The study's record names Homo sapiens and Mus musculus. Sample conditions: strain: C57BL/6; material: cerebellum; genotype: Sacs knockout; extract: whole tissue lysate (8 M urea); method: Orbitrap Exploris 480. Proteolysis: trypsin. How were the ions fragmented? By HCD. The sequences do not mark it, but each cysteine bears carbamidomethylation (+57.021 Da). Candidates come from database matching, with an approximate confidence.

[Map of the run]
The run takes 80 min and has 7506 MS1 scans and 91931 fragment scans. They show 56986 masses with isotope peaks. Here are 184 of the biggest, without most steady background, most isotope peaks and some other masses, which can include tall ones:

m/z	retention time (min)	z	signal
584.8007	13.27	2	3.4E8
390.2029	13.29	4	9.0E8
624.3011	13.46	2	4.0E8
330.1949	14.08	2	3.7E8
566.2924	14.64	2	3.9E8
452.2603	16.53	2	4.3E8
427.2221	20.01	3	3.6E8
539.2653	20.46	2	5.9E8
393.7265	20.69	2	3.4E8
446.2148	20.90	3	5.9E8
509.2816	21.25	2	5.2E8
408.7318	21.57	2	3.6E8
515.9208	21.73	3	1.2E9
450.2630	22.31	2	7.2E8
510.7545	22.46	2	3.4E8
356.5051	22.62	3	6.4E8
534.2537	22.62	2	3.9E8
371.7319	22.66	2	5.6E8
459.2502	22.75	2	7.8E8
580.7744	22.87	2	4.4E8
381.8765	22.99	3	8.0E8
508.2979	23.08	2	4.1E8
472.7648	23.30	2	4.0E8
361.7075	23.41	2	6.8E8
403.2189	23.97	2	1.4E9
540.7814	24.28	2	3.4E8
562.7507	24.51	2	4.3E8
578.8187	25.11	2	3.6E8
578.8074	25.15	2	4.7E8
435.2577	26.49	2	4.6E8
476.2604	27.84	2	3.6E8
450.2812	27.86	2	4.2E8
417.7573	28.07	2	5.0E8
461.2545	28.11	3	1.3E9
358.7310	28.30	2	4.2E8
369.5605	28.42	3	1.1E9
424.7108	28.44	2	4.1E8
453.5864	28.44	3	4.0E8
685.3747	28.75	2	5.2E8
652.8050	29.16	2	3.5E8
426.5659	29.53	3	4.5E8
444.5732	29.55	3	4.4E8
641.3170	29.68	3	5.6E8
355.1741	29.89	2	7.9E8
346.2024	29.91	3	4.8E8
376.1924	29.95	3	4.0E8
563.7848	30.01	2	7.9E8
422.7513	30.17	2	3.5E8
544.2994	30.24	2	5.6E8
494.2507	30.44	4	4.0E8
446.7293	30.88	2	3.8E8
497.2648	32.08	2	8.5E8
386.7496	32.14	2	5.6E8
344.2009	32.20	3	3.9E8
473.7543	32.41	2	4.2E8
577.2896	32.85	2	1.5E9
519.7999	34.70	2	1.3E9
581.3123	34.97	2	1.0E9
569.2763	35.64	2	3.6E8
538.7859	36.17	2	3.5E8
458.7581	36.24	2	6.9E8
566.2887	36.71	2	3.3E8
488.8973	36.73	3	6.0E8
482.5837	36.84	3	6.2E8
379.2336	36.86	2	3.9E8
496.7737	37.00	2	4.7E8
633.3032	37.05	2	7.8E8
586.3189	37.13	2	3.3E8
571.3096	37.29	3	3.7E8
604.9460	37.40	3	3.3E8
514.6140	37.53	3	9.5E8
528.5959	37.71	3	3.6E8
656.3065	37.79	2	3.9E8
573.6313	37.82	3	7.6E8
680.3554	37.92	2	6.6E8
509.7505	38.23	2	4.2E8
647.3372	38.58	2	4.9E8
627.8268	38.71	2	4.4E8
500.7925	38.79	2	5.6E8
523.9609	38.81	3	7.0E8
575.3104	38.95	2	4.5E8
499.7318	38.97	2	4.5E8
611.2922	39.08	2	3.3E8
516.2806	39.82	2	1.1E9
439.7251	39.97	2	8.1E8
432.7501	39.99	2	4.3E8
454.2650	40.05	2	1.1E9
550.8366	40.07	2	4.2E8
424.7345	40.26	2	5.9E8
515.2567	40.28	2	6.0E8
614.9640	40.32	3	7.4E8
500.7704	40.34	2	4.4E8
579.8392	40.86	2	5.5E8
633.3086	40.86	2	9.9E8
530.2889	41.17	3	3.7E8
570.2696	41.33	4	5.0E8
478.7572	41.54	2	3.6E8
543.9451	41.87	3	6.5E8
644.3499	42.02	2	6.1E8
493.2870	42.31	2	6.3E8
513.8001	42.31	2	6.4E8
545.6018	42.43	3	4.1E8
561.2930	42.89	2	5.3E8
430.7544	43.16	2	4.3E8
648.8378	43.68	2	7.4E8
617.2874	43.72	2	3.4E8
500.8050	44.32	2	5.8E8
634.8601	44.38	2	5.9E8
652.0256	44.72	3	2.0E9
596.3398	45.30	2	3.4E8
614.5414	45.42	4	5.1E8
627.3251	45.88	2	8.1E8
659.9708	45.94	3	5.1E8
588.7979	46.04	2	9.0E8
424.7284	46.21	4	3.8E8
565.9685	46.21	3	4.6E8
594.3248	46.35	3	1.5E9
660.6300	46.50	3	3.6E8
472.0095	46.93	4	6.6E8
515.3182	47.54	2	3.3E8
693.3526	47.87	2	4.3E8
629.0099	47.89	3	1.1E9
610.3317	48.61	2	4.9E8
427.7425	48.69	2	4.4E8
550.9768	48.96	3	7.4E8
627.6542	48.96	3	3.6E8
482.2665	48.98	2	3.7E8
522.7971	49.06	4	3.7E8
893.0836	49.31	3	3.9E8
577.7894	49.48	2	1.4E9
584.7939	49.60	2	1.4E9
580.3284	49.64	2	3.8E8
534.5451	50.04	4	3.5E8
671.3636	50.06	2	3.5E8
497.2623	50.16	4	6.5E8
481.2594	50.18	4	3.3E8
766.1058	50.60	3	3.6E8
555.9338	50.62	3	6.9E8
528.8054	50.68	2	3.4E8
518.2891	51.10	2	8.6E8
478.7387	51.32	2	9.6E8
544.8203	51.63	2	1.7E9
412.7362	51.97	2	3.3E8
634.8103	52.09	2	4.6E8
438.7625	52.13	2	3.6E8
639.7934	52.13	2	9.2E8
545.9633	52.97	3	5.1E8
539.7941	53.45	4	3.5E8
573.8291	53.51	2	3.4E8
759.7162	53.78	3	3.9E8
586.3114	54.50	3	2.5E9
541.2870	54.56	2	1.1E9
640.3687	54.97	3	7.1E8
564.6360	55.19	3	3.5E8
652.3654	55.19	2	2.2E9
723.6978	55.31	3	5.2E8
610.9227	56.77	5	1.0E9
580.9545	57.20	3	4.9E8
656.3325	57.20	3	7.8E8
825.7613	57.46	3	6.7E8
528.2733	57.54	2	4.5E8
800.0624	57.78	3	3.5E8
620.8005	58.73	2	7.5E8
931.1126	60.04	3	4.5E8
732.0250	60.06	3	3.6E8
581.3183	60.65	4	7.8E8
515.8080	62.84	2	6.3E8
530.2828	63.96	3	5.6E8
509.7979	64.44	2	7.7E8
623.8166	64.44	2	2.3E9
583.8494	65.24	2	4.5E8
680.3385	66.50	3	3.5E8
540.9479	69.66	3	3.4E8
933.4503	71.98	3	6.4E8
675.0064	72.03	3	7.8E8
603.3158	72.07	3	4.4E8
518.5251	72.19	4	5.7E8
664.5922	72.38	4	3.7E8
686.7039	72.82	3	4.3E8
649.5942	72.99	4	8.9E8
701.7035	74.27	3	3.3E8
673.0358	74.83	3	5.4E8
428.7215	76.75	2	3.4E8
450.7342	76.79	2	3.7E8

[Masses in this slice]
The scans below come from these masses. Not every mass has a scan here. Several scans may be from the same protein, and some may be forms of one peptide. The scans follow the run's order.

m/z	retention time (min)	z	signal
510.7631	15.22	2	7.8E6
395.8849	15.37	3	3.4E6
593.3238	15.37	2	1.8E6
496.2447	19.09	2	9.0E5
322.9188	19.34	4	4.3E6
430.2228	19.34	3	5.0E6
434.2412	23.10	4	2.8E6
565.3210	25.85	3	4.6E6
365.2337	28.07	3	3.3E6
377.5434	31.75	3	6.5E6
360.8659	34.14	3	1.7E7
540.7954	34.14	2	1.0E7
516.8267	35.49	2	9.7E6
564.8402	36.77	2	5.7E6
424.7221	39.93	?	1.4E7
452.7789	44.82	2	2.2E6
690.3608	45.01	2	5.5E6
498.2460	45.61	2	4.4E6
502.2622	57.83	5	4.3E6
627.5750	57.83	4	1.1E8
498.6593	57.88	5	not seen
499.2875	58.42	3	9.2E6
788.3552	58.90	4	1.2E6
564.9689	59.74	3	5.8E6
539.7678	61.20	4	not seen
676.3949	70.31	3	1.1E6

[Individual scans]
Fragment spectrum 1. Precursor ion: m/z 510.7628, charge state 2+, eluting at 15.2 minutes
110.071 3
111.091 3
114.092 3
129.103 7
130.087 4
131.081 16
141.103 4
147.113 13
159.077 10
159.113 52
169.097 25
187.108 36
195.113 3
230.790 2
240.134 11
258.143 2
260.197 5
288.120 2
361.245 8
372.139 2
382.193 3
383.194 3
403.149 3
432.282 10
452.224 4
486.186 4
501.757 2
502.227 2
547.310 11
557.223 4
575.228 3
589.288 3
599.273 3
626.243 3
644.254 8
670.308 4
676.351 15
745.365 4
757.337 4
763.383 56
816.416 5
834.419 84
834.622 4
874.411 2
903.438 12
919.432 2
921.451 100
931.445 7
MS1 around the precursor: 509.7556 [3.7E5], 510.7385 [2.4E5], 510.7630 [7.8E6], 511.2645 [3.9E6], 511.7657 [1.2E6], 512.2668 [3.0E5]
Peak assignments: 147.113: y1, 260.197: y2, 361.245: y3, 432.282: y4, 547.310: y5, 676.351: y6, 763.383: y7, 382.193: y7²⁺, 834.419: y8, 921.451: y9, 187.108: b2, 258.143: b3, 874.411: b9, 129.103: y1-H2O, 130.087: y1-NH3, 745.365: y7-H2O, 816.416: y8-H2O, 903.438: y9-H2O, 452.224: y9-H2O²⁺, 169.097: b2-H2O, 240.134: b3-H2O, 159.113: a2, 501.757: parent-H2O²⁺, 131.081: SA-CO internal, 159.077: SA internal, 288.120: ASE internal
Call: VSASEDATIK (confidence 99%)

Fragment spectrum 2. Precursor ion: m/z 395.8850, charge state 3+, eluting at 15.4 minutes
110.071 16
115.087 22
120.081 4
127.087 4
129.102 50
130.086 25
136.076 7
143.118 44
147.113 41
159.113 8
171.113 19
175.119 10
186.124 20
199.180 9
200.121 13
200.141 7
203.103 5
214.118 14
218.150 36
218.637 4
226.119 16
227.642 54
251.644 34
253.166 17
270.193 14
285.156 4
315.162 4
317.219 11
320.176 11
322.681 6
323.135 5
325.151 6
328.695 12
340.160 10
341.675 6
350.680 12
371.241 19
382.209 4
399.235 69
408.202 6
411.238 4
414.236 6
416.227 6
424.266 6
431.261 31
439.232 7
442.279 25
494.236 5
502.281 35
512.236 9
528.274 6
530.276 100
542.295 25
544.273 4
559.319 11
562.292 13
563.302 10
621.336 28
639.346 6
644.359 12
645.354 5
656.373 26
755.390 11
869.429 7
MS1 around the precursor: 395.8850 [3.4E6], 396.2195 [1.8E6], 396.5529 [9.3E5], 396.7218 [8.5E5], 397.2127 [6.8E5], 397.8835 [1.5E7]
Peak assignments: 147.113: y1, 218.150: y2, 317.219: y3, 159.113: y3²⁺, 431.261: y4, 559.319: y5, 656.373: y6, 270.193: b2, 399.235: b3, 200.121: b3²⁺, 530.276: b4, 755.390: b6, 869.429: b7, 129.102: y1-H2O, 130.086: y1-NH3, 200.141: y2-H2O, 414.236: y4-NH3, 542.295: y5-NH3, 639.346: y6-NH3, 320.176: y6-NH3²⁺, 528.274: y9-NH3²⁺, 253.166: b2-NH3, 127.087: b2-NH3²⁺, 382.209: b3-NH3, 371.241: a3, 502.281: a4, 143.118: VA-CO internal, 171.113: VA internal, 186.124: NV-CO internal, 214.118: NV internal, 226.119: PQ internal, 285.156: NVA internal, 340.160: PQN internal, 439.232: PQNV internal
Call: IREMPQNVAK (confidence 99%)

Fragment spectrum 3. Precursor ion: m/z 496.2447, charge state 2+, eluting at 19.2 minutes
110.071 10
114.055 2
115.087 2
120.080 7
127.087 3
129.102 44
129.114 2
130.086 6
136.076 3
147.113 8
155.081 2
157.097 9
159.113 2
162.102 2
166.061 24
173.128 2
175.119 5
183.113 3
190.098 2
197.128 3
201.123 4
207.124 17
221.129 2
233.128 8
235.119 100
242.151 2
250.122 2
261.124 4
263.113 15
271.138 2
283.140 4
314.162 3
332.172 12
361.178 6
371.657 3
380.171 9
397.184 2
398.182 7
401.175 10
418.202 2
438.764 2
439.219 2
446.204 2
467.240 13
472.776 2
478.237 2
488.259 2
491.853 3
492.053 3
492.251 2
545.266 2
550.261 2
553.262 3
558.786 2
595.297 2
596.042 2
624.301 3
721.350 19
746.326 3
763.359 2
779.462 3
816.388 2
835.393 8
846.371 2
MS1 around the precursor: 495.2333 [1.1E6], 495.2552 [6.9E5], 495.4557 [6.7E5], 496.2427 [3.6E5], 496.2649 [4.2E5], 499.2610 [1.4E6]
Peak assignments: 147.113: y1, 439.219: y3, 553.262: y4, 624.301: y5, 721.350: y6, 361.178: y6²⁺, 835.393: y7, 418.202: y7²⁺, 157.097: b2, 271.138: b3, 130.086: y1-NH3, 129.102: a2, 283.140: NPA internal, 397.184: NPAN internal, 446.204: PANY internal, 136.076: imm Y
Call: GVNPANYEK (confidence 99%)

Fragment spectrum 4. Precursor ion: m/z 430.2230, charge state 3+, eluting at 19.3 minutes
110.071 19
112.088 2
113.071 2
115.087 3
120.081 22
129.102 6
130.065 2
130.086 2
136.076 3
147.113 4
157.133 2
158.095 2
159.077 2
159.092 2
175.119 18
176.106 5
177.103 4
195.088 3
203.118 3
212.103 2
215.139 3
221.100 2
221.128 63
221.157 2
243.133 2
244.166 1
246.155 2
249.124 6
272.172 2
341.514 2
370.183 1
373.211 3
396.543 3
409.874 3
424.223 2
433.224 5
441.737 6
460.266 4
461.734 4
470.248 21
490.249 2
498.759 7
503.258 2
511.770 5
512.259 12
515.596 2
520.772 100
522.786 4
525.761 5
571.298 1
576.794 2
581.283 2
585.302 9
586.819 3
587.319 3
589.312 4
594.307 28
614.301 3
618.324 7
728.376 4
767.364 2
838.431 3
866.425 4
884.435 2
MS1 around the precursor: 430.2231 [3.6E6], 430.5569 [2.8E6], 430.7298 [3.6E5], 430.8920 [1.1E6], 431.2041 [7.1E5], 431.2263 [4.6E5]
Peak assignments: 175.119: y1, 460.266: y3, 589.312: y4, 373.211: y5²⁺, 441.737: y6²⁺, 470.248: y7²⁺, 520.772: y8²⁺, 594.307: y9²⁺, 396.543: y9³⁺, 249.124: b2, 158.095: y1-NH3, 571.298: y4-H2O, 728.376: y5-NH3, 433.224: y6-NH3²⁺, 461.734: y7-NH3²⁺, 511.770: y8-H2O²⁺, 512.259: y8-NH3²⁺, 585.302: y9-H2O²⁺, 221.128: a2, 424.223: parent-H2O³⁺, 159.077: TG internal, 195.088: GH internal, 110.071: imm H, 112.088: imm R-NH3, 120.081: imm F, 159.092: imm W
Call: TFTGHREWVR (confidence 99%)

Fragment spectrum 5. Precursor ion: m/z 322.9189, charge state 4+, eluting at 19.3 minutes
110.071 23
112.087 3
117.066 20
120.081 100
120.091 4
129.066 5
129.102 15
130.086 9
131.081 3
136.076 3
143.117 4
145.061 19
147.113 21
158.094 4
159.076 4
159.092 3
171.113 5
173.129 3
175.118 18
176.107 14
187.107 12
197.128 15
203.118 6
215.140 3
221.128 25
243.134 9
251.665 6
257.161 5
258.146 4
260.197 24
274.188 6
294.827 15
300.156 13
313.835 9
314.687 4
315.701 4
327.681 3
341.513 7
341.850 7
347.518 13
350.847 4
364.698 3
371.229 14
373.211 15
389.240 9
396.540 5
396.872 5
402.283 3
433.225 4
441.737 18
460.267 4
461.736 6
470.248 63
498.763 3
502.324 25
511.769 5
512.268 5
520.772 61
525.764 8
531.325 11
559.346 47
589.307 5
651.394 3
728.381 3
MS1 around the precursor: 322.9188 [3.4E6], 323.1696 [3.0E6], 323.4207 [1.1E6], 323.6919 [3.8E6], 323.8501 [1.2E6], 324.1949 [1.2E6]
The same neutral mass as scan 4, at another charge and at about the same time. Recurring here: scan 4's y1, y3, y4, y5²⁺, y6²⁺, y7²⁺, y8²⁺ and y9³⁺.
Peak assignments: 175.118: y1, 274.188: y2, 460.267: y3, 589.307: y4, 373.211: y5²⁺, 441.737: y6²⁺, 294.827: y6³⁺, 470.248: y7²⁺, 313.835: y7³⁺, 520.772: y8²⁺, 347.518: y8³⁺, 396.540: y9³⁺, 158.094: y1-NH3, 257.161: y2-NH3, 728.381: y5-NH3, 364.698: y5-NH3²⁺, 433.225: y6-NH3²⁺, 461.736: y7-NH3²⁺, 511.769: y8-H2O²⁺, 221.128: a2, 131.081: TG-CO internal, 159.076: TG internal, 110.071: imm H, 112.087: imm R-NH3, 120.081: imm F, 159.092: imm W, 396.872: y9³⁺ isotope, 512.268: y8-H2O²⁺ isotope
Call: TFTGHREWVR (confidence 99%)

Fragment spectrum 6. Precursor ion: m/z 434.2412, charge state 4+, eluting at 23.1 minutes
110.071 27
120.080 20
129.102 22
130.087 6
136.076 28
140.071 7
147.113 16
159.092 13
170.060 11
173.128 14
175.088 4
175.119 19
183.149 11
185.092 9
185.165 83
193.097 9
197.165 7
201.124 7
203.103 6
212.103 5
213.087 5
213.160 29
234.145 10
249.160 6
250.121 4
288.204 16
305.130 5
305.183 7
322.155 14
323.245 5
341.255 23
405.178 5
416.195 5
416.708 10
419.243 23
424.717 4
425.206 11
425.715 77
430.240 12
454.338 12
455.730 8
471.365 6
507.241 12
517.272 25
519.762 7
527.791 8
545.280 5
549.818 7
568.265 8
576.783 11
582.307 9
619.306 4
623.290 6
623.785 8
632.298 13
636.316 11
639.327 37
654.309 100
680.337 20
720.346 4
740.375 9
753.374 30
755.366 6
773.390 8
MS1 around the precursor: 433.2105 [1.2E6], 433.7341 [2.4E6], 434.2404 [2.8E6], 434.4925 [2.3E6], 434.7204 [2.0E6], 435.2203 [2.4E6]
Peak assignments: 147.113: y1, 545.280: y4, 773.390: y6, 455.730: y7²⁺, 519.762: y9²⁺, 576.783: y10²⁺, 341.255: b3, 454.338: b4, 129.102: y1-H2O, 130.087: y1-NH3, 568.265: y10-NH3²⁺, 632.298: y11-NH3²⁺, 323.245: b3-H2O, 110.071: imm H, 120.080: imm F
Call: KLVLQNGAHEVFNHK (confidence 99%)
Likely interfering peptide: IVFSDASK, charge 2, m/z 433.73; its peaks: 213.160: b2, 234.145: y2, 305.183: y3, 507.241: y5, 654.309: y6, 753.374: y7

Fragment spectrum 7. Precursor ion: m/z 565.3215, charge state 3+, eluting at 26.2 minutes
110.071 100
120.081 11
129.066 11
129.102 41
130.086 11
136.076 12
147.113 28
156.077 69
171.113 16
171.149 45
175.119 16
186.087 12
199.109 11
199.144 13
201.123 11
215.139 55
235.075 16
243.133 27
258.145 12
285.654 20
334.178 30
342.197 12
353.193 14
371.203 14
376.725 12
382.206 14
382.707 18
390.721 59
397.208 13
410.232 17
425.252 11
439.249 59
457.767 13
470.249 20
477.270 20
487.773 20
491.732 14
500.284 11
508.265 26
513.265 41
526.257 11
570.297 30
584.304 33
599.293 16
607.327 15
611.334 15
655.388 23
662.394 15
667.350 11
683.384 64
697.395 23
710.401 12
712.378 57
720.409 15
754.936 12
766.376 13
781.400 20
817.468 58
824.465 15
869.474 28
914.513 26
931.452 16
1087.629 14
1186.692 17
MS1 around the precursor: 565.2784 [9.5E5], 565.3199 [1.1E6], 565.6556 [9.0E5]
Peak assignments: 156.077: y1, 371.203: y3, 508.265: y4, 607.327: y5, 720.409: y6, 817.468: y7, 914.513: y8, 457.767: y8²⁺, 754.936: y13²⁺, 186.087: b2, 570.297: b5, 285.654: b5²⁺, 683.384: b6, 342.197: b6²⁺, 390.721: b7²⁺, 439.249: b8²⁺, 487.773: b9²⁺, 1087.629: b10, 1186.692: b11, 353.193: y3-H2O, 382.206: b7-NH3²⁺, 655.388: a6, 662.394: PLVHSK internal, 110.071: imm H
Call: GQDIRIPPPLVHSKH (confidence 99%)

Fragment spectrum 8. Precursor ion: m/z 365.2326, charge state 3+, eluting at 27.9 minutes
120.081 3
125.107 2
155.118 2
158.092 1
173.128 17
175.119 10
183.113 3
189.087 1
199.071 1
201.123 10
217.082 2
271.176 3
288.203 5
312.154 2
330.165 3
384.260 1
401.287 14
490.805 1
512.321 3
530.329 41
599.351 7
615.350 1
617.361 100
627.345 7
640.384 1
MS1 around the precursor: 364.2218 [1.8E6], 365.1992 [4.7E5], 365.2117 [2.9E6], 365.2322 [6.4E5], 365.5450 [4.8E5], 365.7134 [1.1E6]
Peak assignments: 640.384: y5, 490.805: y9²⁺
Call: LGGLLSHLRK (confidence 60%); RRIHLELR isolated at M+1 (confidence 15%); another sequence or form (confidence 25%)

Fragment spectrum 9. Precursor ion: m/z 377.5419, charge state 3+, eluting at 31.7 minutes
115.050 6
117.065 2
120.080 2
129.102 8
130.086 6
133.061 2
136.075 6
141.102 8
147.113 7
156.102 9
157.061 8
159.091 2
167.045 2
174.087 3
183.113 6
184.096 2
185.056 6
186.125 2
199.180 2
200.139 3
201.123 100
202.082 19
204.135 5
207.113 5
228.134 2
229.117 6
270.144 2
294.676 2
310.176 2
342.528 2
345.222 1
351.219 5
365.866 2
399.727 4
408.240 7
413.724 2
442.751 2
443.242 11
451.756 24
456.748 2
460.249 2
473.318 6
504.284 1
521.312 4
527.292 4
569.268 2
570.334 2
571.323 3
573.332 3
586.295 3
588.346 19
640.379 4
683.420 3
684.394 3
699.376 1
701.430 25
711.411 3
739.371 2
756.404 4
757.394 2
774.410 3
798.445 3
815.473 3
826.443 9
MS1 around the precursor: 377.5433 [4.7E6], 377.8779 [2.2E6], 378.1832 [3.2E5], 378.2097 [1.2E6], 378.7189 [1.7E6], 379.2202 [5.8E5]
Peak assignments: 147.113: y1, 204.135: y2, 473.318: y4, 588.346: y5, 294.676: y5²⁺, 701.430: y6, 351.219: y6²⁺, 815.473: y7, 408.240: y7²⁺, 451.756: y8²⁺, 229.117: b2, 129.102: y1-H2O, 130.086: y1-NH3, 186.125: y2-H2O, 570.334: y5-H2O, 571.323: y5-NH3, 683.420: y6-H2O, 798.445: y7-NH3, 399.727: y7-NH3²⁺, 442.751: y8-H2O²⁺, 443.242: y8-NH3²⁺, 201.123: a2, 174.087: SN-CO internal, 200.139: NL-CO internal, 202.082: SN internal, 228.134: NL internal
Call: DISNLDRLGK (confidence 99%)

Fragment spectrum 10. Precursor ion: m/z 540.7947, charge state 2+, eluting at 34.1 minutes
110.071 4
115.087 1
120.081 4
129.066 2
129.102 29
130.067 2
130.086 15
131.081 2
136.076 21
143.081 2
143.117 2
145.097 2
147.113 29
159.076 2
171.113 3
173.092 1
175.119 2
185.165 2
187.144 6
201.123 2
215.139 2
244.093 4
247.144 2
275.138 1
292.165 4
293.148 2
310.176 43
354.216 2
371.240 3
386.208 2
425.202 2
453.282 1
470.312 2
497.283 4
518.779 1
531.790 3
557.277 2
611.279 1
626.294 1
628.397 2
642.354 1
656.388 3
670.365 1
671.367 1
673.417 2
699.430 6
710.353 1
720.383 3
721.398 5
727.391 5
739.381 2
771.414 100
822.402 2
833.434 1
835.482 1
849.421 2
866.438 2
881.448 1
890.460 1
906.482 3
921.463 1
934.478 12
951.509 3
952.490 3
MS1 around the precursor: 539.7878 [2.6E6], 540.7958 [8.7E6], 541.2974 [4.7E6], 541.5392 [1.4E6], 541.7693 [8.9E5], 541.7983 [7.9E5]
Peak assignments: 147.113: y1, 310.176: y2, 425.202: y3, 611.279: y4, 710.353: y5, 215.139: b2, 371.240: b3, 470.312: b4, 656.388: b5, 771.414: b6, 386.208: b6²⁺, 934.478: b7, 129.102: y1-H2O, 130.086: y1-NH3, 292.165: y2-H2O, 293.148: y2-NH3, 849.421: y6-NH3, 354.216: b3-NH3, 453.282: b4-NH3, 187.144: a2, 628.397: a5, 906.482: a7, 531.790: parent-H2O²⁺, 136.076: imm Y
Call: TLRVWDYK (confidence 99%)

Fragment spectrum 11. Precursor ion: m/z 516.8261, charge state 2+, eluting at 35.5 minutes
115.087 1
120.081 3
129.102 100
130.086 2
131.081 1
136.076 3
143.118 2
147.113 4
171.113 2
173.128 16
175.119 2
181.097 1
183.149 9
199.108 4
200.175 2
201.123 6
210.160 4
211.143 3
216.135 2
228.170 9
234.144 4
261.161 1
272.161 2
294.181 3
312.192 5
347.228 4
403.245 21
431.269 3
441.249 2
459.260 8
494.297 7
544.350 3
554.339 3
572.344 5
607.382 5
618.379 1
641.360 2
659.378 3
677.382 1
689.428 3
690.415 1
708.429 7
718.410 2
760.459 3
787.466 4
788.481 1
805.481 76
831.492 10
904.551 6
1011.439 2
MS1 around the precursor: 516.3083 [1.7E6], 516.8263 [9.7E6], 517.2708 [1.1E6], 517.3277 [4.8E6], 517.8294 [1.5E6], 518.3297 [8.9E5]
Peak assignments: 147.113: y1, 234.144: y2, 347.228: y3, 494.297: y4, 607.382: y5, 708.429: y6, 805.481: y7, 403.245: y7²⁺, 904.551: y8, 228.170: b2, 129.102: y1-H2O, 130.086: y1-NH3, 216.135: y2-H2O, 690.415: y6-H2O, 787.466: y7-H2O, 210.160: b2-H2O, 211.143: b2-NH3, 200.175: a2, 171.113: PT-CO internal, 173.128: LS-CO internal, 181.097: PT-H2O internal, 199.108: PT internal, 201.123: LS internal, 261.161: IF internal, 294.181: PTI-H2O internal, 312.192: PTI internal, 459.260: PTIF internal, 572.344: PTIFL internal, 659.378: PTIFLS internal, 120.081: imm F
Call: KVPTIFLSK (confidence 99%)

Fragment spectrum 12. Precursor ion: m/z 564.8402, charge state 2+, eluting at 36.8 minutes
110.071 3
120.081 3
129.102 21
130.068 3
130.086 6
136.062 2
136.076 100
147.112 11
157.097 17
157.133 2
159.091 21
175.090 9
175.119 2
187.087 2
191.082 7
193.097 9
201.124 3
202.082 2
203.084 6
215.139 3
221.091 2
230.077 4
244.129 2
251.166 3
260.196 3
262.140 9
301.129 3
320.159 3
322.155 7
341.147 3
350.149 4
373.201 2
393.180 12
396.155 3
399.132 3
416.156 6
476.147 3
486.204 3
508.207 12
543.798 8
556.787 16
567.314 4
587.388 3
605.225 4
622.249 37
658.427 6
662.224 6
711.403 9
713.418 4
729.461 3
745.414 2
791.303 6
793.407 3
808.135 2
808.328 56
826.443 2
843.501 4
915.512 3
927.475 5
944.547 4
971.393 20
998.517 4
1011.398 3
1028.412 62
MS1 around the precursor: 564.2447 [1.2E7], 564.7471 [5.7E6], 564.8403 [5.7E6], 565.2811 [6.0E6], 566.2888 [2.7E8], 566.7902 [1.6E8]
Peak assignments: 175.119: y1, 587.388: y5, 658.427: y6, 729.461: y7, 843.501: y8, 944.547: y9, 157.133: a2
Call: LATNAAVTVLR (confidence 90%)
Likely interfering peptide: VGYWNDMDK, charge 2, m/z 564.24; its peaks: 147.112: y1, 157.097: b2, 262.140: y2, 320.159: b3, 393.180: y3, 508.207: y4, 622.249: y5, 808.328: y6, 971.393: y7, 1028.412: y8

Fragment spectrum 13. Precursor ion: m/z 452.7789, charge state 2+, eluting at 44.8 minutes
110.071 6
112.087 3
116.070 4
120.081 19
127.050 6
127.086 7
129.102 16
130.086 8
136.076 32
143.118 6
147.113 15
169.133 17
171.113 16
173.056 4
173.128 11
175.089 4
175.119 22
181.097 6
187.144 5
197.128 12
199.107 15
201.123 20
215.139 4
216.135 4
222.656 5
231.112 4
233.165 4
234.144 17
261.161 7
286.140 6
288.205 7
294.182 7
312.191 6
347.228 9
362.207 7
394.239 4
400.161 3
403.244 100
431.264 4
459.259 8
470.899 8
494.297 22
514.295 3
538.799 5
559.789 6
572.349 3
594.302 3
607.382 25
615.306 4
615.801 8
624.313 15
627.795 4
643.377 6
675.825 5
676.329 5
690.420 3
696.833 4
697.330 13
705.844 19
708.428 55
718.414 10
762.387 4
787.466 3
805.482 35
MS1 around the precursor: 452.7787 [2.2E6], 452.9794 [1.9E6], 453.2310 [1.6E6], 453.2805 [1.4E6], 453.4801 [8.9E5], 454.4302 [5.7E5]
Relative to scan 11, this peptide measures about 128.09 Da lighter. Recurring here: scan 11's y1, y2, y3, y4, y5, y6, y7 and y7²⁺.
Peak assignments: 147.113: y1, 234.144: y2, 347.228: y3, 494.297: y4, 607.382: y5, 708.428: y6, 805.482: y7, 403.244: y7²⁺, 197.128: b2, 129.102: y1-H2O, 130.086: y1-NH3, 216.135: y2-H2O, 690.420: y6-H2O, 787.466: y7-H2O, 394.239: y7-H2O²⁺, 169.133: a2, 171.113: PT-CO internal, 173.128: LS-CO internal, 181.097: PT-H2O internal, 187.144: TI-CO internal, 199.107: PT internal, 201.123: LS internal, 215.139: TI internal, 233.165: IF-CO internal, 261.161: IF internal, 294.182: PTI-H2O internal, 312.191: PTI internal, 362.207: TIF internal, 459.259: PTIF internal, 120.081: imm F
Call: VPTIFLSK (confidence 99%)

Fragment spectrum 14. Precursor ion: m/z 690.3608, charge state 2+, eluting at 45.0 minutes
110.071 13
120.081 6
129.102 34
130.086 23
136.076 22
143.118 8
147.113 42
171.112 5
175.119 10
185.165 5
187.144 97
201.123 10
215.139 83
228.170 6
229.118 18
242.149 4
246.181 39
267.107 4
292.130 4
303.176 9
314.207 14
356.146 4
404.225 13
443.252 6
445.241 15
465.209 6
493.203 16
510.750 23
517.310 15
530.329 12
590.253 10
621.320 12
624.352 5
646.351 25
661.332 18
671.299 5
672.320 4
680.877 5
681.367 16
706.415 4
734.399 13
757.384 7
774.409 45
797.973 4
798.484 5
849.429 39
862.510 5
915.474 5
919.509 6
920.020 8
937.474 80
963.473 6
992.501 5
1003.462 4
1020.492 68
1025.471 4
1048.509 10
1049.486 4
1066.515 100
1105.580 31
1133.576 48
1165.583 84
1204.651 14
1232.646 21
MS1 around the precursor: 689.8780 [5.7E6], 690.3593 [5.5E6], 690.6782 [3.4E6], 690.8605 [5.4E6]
Peak assignments: 175.119: y1, 303.176: y3, 404.225: y4, 517.310: y5, 646.351: y6, 774.409: y7, 937.474: y8, 1066.515: y9, 1165.583: y10, 215.139: b2, 314.207: b3, 443.252: b4, 757.384: y7-NH3, 1048.509: y9-H2O, 1049.486: y9-NH3, 187.144: a2, 201.123: VE-CO internal, 229.118: VE internal, 292.130: YQ internal, 136.076: imm Y
Call: TLVEYQELTGAR (confidence 99%)
Likely interfering peptide: RFSMVIDNGIVK, charge 2, m/z 689.88; its peaks: 147.113: y1, 246.181: y2, 530.329: y5, 621.320: b5, 734.399: b6, 849.429: b7, 963.473: b8, 1020.492: b9, 1133.576: b10, 1232.646: b11

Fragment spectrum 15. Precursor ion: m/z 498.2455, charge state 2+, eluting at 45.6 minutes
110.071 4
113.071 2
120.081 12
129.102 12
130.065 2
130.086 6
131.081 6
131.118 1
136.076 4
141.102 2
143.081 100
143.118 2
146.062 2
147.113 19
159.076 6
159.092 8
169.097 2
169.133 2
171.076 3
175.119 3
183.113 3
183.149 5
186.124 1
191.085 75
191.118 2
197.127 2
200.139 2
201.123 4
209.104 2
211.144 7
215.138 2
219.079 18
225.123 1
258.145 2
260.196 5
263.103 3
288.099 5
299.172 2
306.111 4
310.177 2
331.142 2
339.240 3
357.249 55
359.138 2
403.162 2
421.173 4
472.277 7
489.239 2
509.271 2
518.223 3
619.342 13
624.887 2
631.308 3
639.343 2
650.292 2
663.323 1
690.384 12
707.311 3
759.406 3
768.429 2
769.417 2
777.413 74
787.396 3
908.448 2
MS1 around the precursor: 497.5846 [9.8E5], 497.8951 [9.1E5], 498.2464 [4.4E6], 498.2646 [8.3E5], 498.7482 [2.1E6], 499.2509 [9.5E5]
Peak assignments: 147.113: y1, 260.196: y2, 357.249: y3, 472.277: y4, 619.342: y5, 310.177: y5²⁺, 690.384: y6, 777.413: y7, 908.448: y8, 219.079: b2, 306.111: b3, 129.102: y1-H2O, 130.086: y1-NH3, 339.240: y3-H2O, 759.406: y7-H2O, 288.099: b3-H2O, 359.138: b4-H2O, 191.085: a2, 489.239: parent-H2O²⁺, 131.081: SA-CO internal, 159.076: SA internal, 183.149: PL-CO internal, 211.144: PL internal, 263.103: FD internal, 421.173: SAFD internal, 120.081: imm F
Call: SMSAFDPLK (confidence 99%)

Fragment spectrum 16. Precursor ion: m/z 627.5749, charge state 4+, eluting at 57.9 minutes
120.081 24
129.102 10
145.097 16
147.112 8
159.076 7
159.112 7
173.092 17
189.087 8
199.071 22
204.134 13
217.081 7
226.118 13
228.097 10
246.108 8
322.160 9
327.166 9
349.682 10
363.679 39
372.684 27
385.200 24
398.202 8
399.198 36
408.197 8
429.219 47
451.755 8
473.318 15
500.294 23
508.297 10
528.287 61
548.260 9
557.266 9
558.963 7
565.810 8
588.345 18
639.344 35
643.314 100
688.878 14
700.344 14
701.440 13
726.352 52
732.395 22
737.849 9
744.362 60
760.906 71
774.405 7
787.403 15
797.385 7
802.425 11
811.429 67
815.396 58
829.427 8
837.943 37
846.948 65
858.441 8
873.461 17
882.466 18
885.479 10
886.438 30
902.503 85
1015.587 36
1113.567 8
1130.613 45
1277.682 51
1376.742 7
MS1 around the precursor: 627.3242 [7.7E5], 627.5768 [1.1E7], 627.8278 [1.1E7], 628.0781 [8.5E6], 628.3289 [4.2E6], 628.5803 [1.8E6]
Relative to scan 9, the neutral mass is about 1376.67 Da heavier. Recurring here: scan 9's y1, y2, y4, y5 and y8²⁺.
Peak assignments: 147.112: y1, 204.134: y2, 159.112: y3²⁺, 473.318: y4, 588.345: y5, 902.503: y8, 451.755: y8²⁺, 1015.587: y9, 508.297: y9²⁺, 1130.613: y10, 565.810: y10²⁺, 1277.682: y11, 639.344: y11²⁺, 1376.742: y12, 688.878: y12²⁺, 732.395: y13²⁺, 760.906: y14²⁺, 811.429: y15²⁺, 846.948: y16²⁺, 882.466: y17²⁺, 429.219: b5, 528.287: b6, 643.314: b7, 322.160: b7²⁺, 744.362: b8, 372.684: b8²⁺, 815.396: b9, 886.438: b10, 129.102: y1-H2O, 885.479: y8-NH3, 802.425: y15-H2O²⁺, 837.943: y16-H2O²⁺, 873.461: y17-H2O²⁺, 726.352: b8-H2O, 363.679: b8-H2O²⁺, 797.385: b9-H2O, 399.198: b9-H2O²⁺, 557.266: b13-H2O²⁺, 737.849: b16-H2O²⁺, 500.294: a6, 787.403: a9, 858.441: a10, 145.097: TA-CO internal, 159.076: GT internal, 173.092: TA internal, 189.087: DT-CO internal, 199.071: DT-H2O internal, 217.081: DT internal, 228.097: TGS-H2O internal, 246.108: TGS internal, 120.081: imm F
Call: RGTGGVDTAATGSVFDISNLDRLGK (confidence 99%)

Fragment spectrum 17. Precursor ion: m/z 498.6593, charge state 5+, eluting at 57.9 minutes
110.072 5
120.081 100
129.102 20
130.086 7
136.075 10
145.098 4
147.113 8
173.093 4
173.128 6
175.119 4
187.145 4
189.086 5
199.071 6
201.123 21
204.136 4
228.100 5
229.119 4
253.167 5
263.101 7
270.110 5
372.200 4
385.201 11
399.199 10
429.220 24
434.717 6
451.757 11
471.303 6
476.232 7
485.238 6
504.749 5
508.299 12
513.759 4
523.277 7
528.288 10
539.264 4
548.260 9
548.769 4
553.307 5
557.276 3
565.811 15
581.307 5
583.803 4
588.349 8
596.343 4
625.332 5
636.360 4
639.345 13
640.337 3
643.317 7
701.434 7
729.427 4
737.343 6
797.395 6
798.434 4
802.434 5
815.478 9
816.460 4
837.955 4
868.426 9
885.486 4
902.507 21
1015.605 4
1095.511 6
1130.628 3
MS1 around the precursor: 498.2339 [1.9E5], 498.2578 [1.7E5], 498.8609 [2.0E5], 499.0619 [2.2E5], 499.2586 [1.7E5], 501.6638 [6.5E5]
Compared with scan 16, this peptide measures about 18.01 Da lighter. Recurring here: that scan's y5, y8, y8²⁺, y9, y9²⁺, y10, y10²⁺ and y11²⁺. Shifted by that mass: that scan's b9 to 797.395, b10 to 868.426.
Peak assignments: 147.113: y1, 204.136: y2, 588.349: y5, 701.434: y6, 815.478: y7, 902.507: y8, 451.757: y8²⁺, 1015.605: y9, 508.299: y9²⁺, 1130.628: y10, 565.811: y10²⁺, 639.345: y11²⁺, 372.200: b4, 429.220: b5, 528.288: b6, 643.317: b7, 797.395: b9, 399.199: b9²⁺, 868.426: b10, 434.717: b10²⁺, 485.238: b11²⁺, 513.759: b12²⁺, 557.276: b13²⁺, 129.102: y1-H2O, 130.086: y1-NH3, 798.434: y7-NH3, 885.486: y8-NH3, 802.434: y15-H2O²⁺, 837.955: y16-H2O²⁺, 476.232: b11-H2O²⁺, 504.749: b12-H2O²⁺, 1095.511: b13-H2O, 548.260: b13-H2O²⁺, 145.098: AT-CO internal, 173.093: AT internal, 173.128: IS-CO internal, 199.071: DT[Dehydrated] internal, 201.123: IS internal, 229.119: DI internal, 263.101: FD internal, 270.110: DT[Dehydrated]A internal, 120.081: imm F
Call: RGTGGVDT[Dehydrated]AATGSVFDISNLDRLGK (confidence 85%); another sequence or form (confidence 15%)

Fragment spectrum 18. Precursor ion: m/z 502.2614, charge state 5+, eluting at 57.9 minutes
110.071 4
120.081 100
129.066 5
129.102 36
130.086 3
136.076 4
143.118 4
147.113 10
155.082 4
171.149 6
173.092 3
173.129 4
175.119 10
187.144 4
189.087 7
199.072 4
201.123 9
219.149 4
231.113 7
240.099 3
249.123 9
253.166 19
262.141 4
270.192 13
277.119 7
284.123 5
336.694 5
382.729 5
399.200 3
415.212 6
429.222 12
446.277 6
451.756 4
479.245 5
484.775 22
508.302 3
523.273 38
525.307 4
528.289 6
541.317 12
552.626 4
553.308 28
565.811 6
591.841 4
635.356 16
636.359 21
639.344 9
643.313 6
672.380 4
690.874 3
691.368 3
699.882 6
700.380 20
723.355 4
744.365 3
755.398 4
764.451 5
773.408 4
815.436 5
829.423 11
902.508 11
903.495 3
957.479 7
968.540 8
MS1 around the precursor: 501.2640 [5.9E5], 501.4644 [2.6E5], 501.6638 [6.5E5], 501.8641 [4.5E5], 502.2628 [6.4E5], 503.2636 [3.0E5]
The same neutral mass as scan 16, at another charge and at about the same time. Shared peaks include scan 16's b7, b8, y1, y8, y8²⁺, y9²⁺, y10²⁺ and y11²⁺.
Peak assignments: 147.113: y1, 902.508: y8, 451.756: y8²⁺, 508.302: y9²⁺, 565.811: y10²⁺, 639.344: y11²⁺, 429.222: b5, 528.289: b6, 643.313: b7, 744.365: b8, 129.102: y1-H2O, 130.086: y1-NH3, 399.200: b9-H2O²⁺, 120.081: imm F
Call: RGTGGVDTAATGSVFDISNLDRLGK (confidence 90%)

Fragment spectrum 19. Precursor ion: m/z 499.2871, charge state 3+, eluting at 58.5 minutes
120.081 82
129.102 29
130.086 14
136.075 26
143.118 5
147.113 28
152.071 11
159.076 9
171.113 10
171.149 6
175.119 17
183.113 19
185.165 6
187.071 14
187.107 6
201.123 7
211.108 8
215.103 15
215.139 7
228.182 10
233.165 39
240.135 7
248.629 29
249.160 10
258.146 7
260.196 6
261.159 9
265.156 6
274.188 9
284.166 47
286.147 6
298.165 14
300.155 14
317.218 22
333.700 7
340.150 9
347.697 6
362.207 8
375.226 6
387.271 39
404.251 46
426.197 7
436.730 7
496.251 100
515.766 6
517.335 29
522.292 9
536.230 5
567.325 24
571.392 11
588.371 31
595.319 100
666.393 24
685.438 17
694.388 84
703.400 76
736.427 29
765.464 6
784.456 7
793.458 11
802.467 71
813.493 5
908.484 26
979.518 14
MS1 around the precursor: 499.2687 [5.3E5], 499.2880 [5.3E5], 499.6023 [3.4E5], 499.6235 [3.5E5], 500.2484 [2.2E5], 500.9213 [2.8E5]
Peak assignments: 147.113: y1, 260.196: y2, 317.218: y3, 404.251: y4, 517.335: y5, 588.371: y6, 703.400: y7, 802.467: y8, 211.108: b2, 340.150: b3, 496.251: b4, 248.629: b4²⁺, 595.319: b5, 298.165: b5²⁺, 694.388: b6, 347.697: b6²⁺, 793.458: b7, 908.484: b8, 979.518: b9, 129.102: y1-H2O, 130.086: y1-NH3, 784.456: y8-H2O, 183.113: a2, 567.325: a5, 666.393: a6, 765.464: a7, 143.118: GL-CO internal, 159.076: DA-CO internal, 171.113: GL internal, 187.071: DA internal, 187.107: VD-CO internal, 201.123: LS internal, 215.103: VD internal, 240.135: LSG-H2O internal, 258.146: LSG internal, 300.155: DAL internal
Call: [Glu->pyro-Glu]-EVERVVVDALSGLK (confidence 70%); another sequence or form (confidence 30%)

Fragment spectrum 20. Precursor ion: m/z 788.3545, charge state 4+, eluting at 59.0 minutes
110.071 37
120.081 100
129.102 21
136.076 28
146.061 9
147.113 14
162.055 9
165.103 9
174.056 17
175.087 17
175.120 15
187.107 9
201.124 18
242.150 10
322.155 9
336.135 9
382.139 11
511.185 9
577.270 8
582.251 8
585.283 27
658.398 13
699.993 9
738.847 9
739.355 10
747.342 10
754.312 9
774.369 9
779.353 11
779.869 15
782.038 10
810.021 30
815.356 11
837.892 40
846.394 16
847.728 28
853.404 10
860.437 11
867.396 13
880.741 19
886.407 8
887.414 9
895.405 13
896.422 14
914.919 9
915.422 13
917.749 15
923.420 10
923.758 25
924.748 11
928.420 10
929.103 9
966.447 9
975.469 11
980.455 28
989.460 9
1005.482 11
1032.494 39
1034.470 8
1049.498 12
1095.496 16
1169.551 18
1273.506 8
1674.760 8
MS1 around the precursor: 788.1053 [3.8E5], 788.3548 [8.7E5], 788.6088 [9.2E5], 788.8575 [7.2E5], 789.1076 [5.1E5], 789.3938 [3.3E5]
Peak assignments: 147.113: y1, 129.102: y1-H2O
Call: AEEM[Oxidation]DTEDRPEASGVDTEPRSGGREANTK (confidence 20%); VTKVNWMFSSGSHTEEETVLSYDSNM[Oxidation]R (confidence 15%); another sequence or form (confidence 65%)

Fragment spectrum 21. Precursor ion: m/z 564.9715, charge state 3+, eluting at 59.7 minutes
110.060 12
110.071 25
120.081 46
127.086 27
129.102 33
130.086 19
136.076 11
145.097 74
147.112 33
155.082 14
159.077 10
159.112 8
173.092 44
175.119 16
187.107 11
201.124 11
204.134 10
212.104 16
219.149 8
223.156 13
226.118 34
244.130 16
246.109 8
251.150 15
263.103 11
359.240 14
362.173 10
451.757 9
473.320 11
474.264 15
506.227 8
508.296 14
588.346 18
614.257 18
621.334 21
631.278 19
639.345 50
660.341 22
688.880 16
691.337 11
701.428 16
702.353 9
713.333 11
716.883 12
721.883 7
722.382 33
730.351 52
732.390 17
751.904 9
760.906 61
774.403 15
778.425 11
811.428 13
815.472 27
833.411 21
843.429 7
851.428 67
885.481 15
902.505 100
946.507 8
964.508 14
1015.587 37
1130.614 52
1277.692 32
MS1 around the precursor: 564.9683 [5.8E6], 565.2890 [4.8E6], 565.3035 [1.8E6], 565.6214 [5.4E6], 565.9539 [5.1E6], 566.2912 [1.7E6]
Relative to scan 9, this peptide measures about 562.29 Da heavier. Shared peaks include that scan's y1, y2, y4, y5, y6, y7 and y8²⁺.
Peak assignments: 147.112: y1, 204.134: y2, 159.112: y3²⁺, 473.320: y4, 588.346: y5, 701.428: y6, 815.472: y7, 902.505: y8, 451.757: y8²⁺, 1015.587: y9, 508.296: y9²⁺, 1130.614: y10, 1277.692: y11, 639.345: y11²⁺, 688.880: y12²⁺, 732.390: y13²⁺, 760.906: y14²⁺, 811.428: y15²⁺, 173.092: b2, 129.102: y1-H2O, 130.086: y1-NH3, 187.107: y2-NH3, 885.481: y8-NH3, 751.904: y14-H2O²⁺, 155.082: b2-H2O, 212.104: b3-H2O, 145.097: a2, 159.077: TG internal, 201.124: IS internal, 226.118: GSV-H2O internal, 244.130: GSV internal, 246.109: TGS internal, 263.103: FD internal, 362.173: VFD internal, 120.081: imm F
Call: ATGSVFDISNLDRLGK (confidence 90%)

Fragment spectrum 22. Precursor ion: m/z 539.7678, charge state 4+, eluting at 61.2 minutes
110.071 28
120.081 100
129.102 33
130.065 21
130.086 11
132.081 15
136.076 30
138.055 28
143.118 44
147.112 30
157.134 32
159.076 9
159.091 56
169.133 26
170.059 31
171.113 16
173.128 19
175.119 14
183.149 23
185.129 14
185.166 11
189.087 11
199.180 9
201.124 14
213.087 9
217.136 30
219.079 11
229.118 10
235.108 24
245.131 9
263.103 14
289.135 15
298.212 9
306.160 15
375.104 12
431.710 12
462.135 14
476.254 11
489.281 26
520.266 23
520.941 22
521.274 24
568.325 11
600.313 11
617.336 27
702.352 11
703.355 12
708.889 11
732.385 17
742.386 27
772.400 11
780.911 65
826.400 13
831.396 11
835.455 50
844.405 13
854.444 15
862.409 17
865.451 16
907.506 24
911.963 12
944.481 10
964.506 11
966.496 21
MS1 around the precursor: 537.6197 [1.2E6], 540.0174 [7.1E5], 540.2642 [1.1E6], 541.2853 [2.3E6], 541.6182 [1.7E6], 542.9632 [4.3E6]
Peak assignments: 147.112: y1, 489.281: y4, 617.336: y5, 732.385: y12²⁺, 780.911: y13²⁺, 520.941: y13³⁺, 854.444: y14²⁺, 911.963: y15²⁺, 129.102: y1-H2O, 130.086: y1-NH3, 600.313: y5-NH3, 521.274: y9-H2O²⁺, 772.400: y13-NH3²⁺, 306.160: a2, 120.081: imm F, 159.091: imm W
Call: WFDFPFTREEALQADRK (confidence 90%)

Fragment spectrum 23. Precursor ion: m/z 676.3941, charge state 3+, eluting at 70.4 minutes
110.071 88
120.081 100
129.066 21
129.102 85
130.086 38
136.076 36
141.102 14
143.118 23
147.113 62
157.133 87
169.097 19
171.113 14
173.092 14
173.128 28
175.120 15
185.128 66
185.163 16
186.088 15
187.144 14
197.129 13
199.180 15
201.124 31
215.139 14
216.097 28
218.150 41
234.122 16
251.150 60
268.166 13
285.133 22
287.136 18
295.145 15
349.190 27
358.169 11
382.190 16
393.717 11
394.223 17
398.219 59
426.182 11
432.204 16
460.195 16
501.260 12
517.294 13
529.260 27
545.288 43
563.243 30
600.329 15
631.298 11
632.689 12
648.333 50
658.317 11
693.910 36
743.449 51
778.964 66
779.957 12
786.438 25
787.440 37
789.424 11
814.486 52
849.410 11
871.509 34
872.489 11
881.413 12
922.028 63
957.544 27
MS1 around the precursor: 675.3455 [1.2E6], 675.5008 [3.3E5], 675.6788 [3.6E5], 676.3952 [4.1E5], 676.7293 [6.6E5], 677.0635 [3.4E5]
Peak assignments: 147.113: y1, 218.150: y2, 349.190: y3, 693.910: y12²⁺, 743.449: y13²⁺, 778.964: y14²⁺, 814.486: y15²⁺, 871.509: y16²⁺, 922.028: y17²⁺, 957.544: y18²⁺, 185.128: b2, 129.102: y1-H2O, 130.086: y1-NH3, 201.124: y2-NH3, 268.166: b3-H2O, 157.133: a2, 287.136: ATN internal
Call: LATNAAVTVLRVDQIIMAK (confidence 99%)

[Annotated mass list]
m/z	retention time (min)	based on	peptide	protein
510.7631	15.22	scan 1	VSASEDATIK	Pafah1b1
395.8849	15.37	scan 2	IREMPQNVAK	Nova1
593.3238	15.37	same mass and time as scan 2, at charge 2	IREMPQNVAK	Nova1
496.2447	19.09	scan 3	GVNPANYEK	Adprh
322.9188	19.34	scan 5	TFTGHREWVR	Pafah1b1
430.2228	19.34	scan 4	TFTGHREWVR	Pafah1b1
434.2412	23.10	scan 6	KLVLQNGAHEVFNHK	Cryz
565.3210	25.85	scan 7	GQDIRIPPPLVHSKH	Ckmt1
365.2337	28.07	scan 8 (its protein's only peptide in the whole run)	LGGLLSHLRK (uncertain)	RNF123, if the peptide is right (rests on one peptide)
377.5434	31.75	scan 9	DISNLDRLGK	Ckmt1 (or a close relative)
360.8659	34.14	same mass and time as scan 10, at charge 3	TLRVWDYK	Pafah1b1
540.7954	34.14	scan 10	TLRVWDYK	Pafah1b1
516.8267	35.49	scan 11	KVPTIFLSK	Pacs1
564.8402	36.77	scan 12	LATNAAVTVLR	Cct8
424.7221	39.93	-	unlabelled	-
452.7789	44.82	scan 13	VPTIFLSK	Pacs1
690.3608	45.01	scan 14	TLVEYQELTGAR	Nova1 (or a close relative)
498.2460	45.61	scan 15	SMSAFDPLK	TFG
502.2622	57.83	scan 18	RGTGGVDTAATGSVFDISNLDRLGK	Ckmt1
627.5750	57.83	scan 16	RGTGGVDTAATGSVFDISNLDRLGK	Ckmt1
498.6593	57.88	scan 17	RGTGGVDT[Dehydrated]AATGSVFDISNLDRLGK	Ckmt1
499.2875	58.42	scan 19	[Glu->pyro-Glu]-EVERVVVDALSGLK (uncertain)	Ckmt1 (or a close relative), if the peptide is right
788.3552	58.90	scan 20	AEEM[Oxidation]DTEDRPEASGVDTEPRSGGREANTK (only a guess)	-
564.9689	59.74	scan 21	ATGSVFDISNLDRLGK	Ckmt1
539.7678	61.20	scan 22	WFDFPFTREEALQADRK	Ubr4
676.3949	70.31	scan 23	LATNAAVTVLRVDQIIMAK	Cct8

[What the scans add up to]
- Scans 1, 4, 5 and 10: 3 peptides of Platelet-activating factor acetylhydrolase IB subunit beta (Pafah1b1, P63005). These scans cover residues 124-133, 229-238 and 361-368 of its 410 residues.
- Scans 2 and 14: 2 peptides of RNA-binding protein Nova-1 (Nova1, Q9JKN6). These scans cover residues 120-129 and 443-454 of its 507 residues. 1 of the peptides could also come from a close relative.
- Scans 7, 9, 16, 17, 18 and 21: 4 peptides of Creatine kinase U-type, mitochondrial (Ckmt1, P30275). These scans cover residues 354-378 and 404-418 of its 418 residues. 1 of the peptides could also come from a close relative. Scan 19 may belong here too.
- Scans 11 and 13: 2 peptides of Phosphofurin acidic cluster sorting protein 1 (Pacs1, Q8K212). These scans cover residues 883-891 of its 961 residues.
- Scans 12 and 23: 2 peptides of T-complex protein 1 subunit theta (Cct8, P42932). These scans cover residues 510-528 of its 548 residues.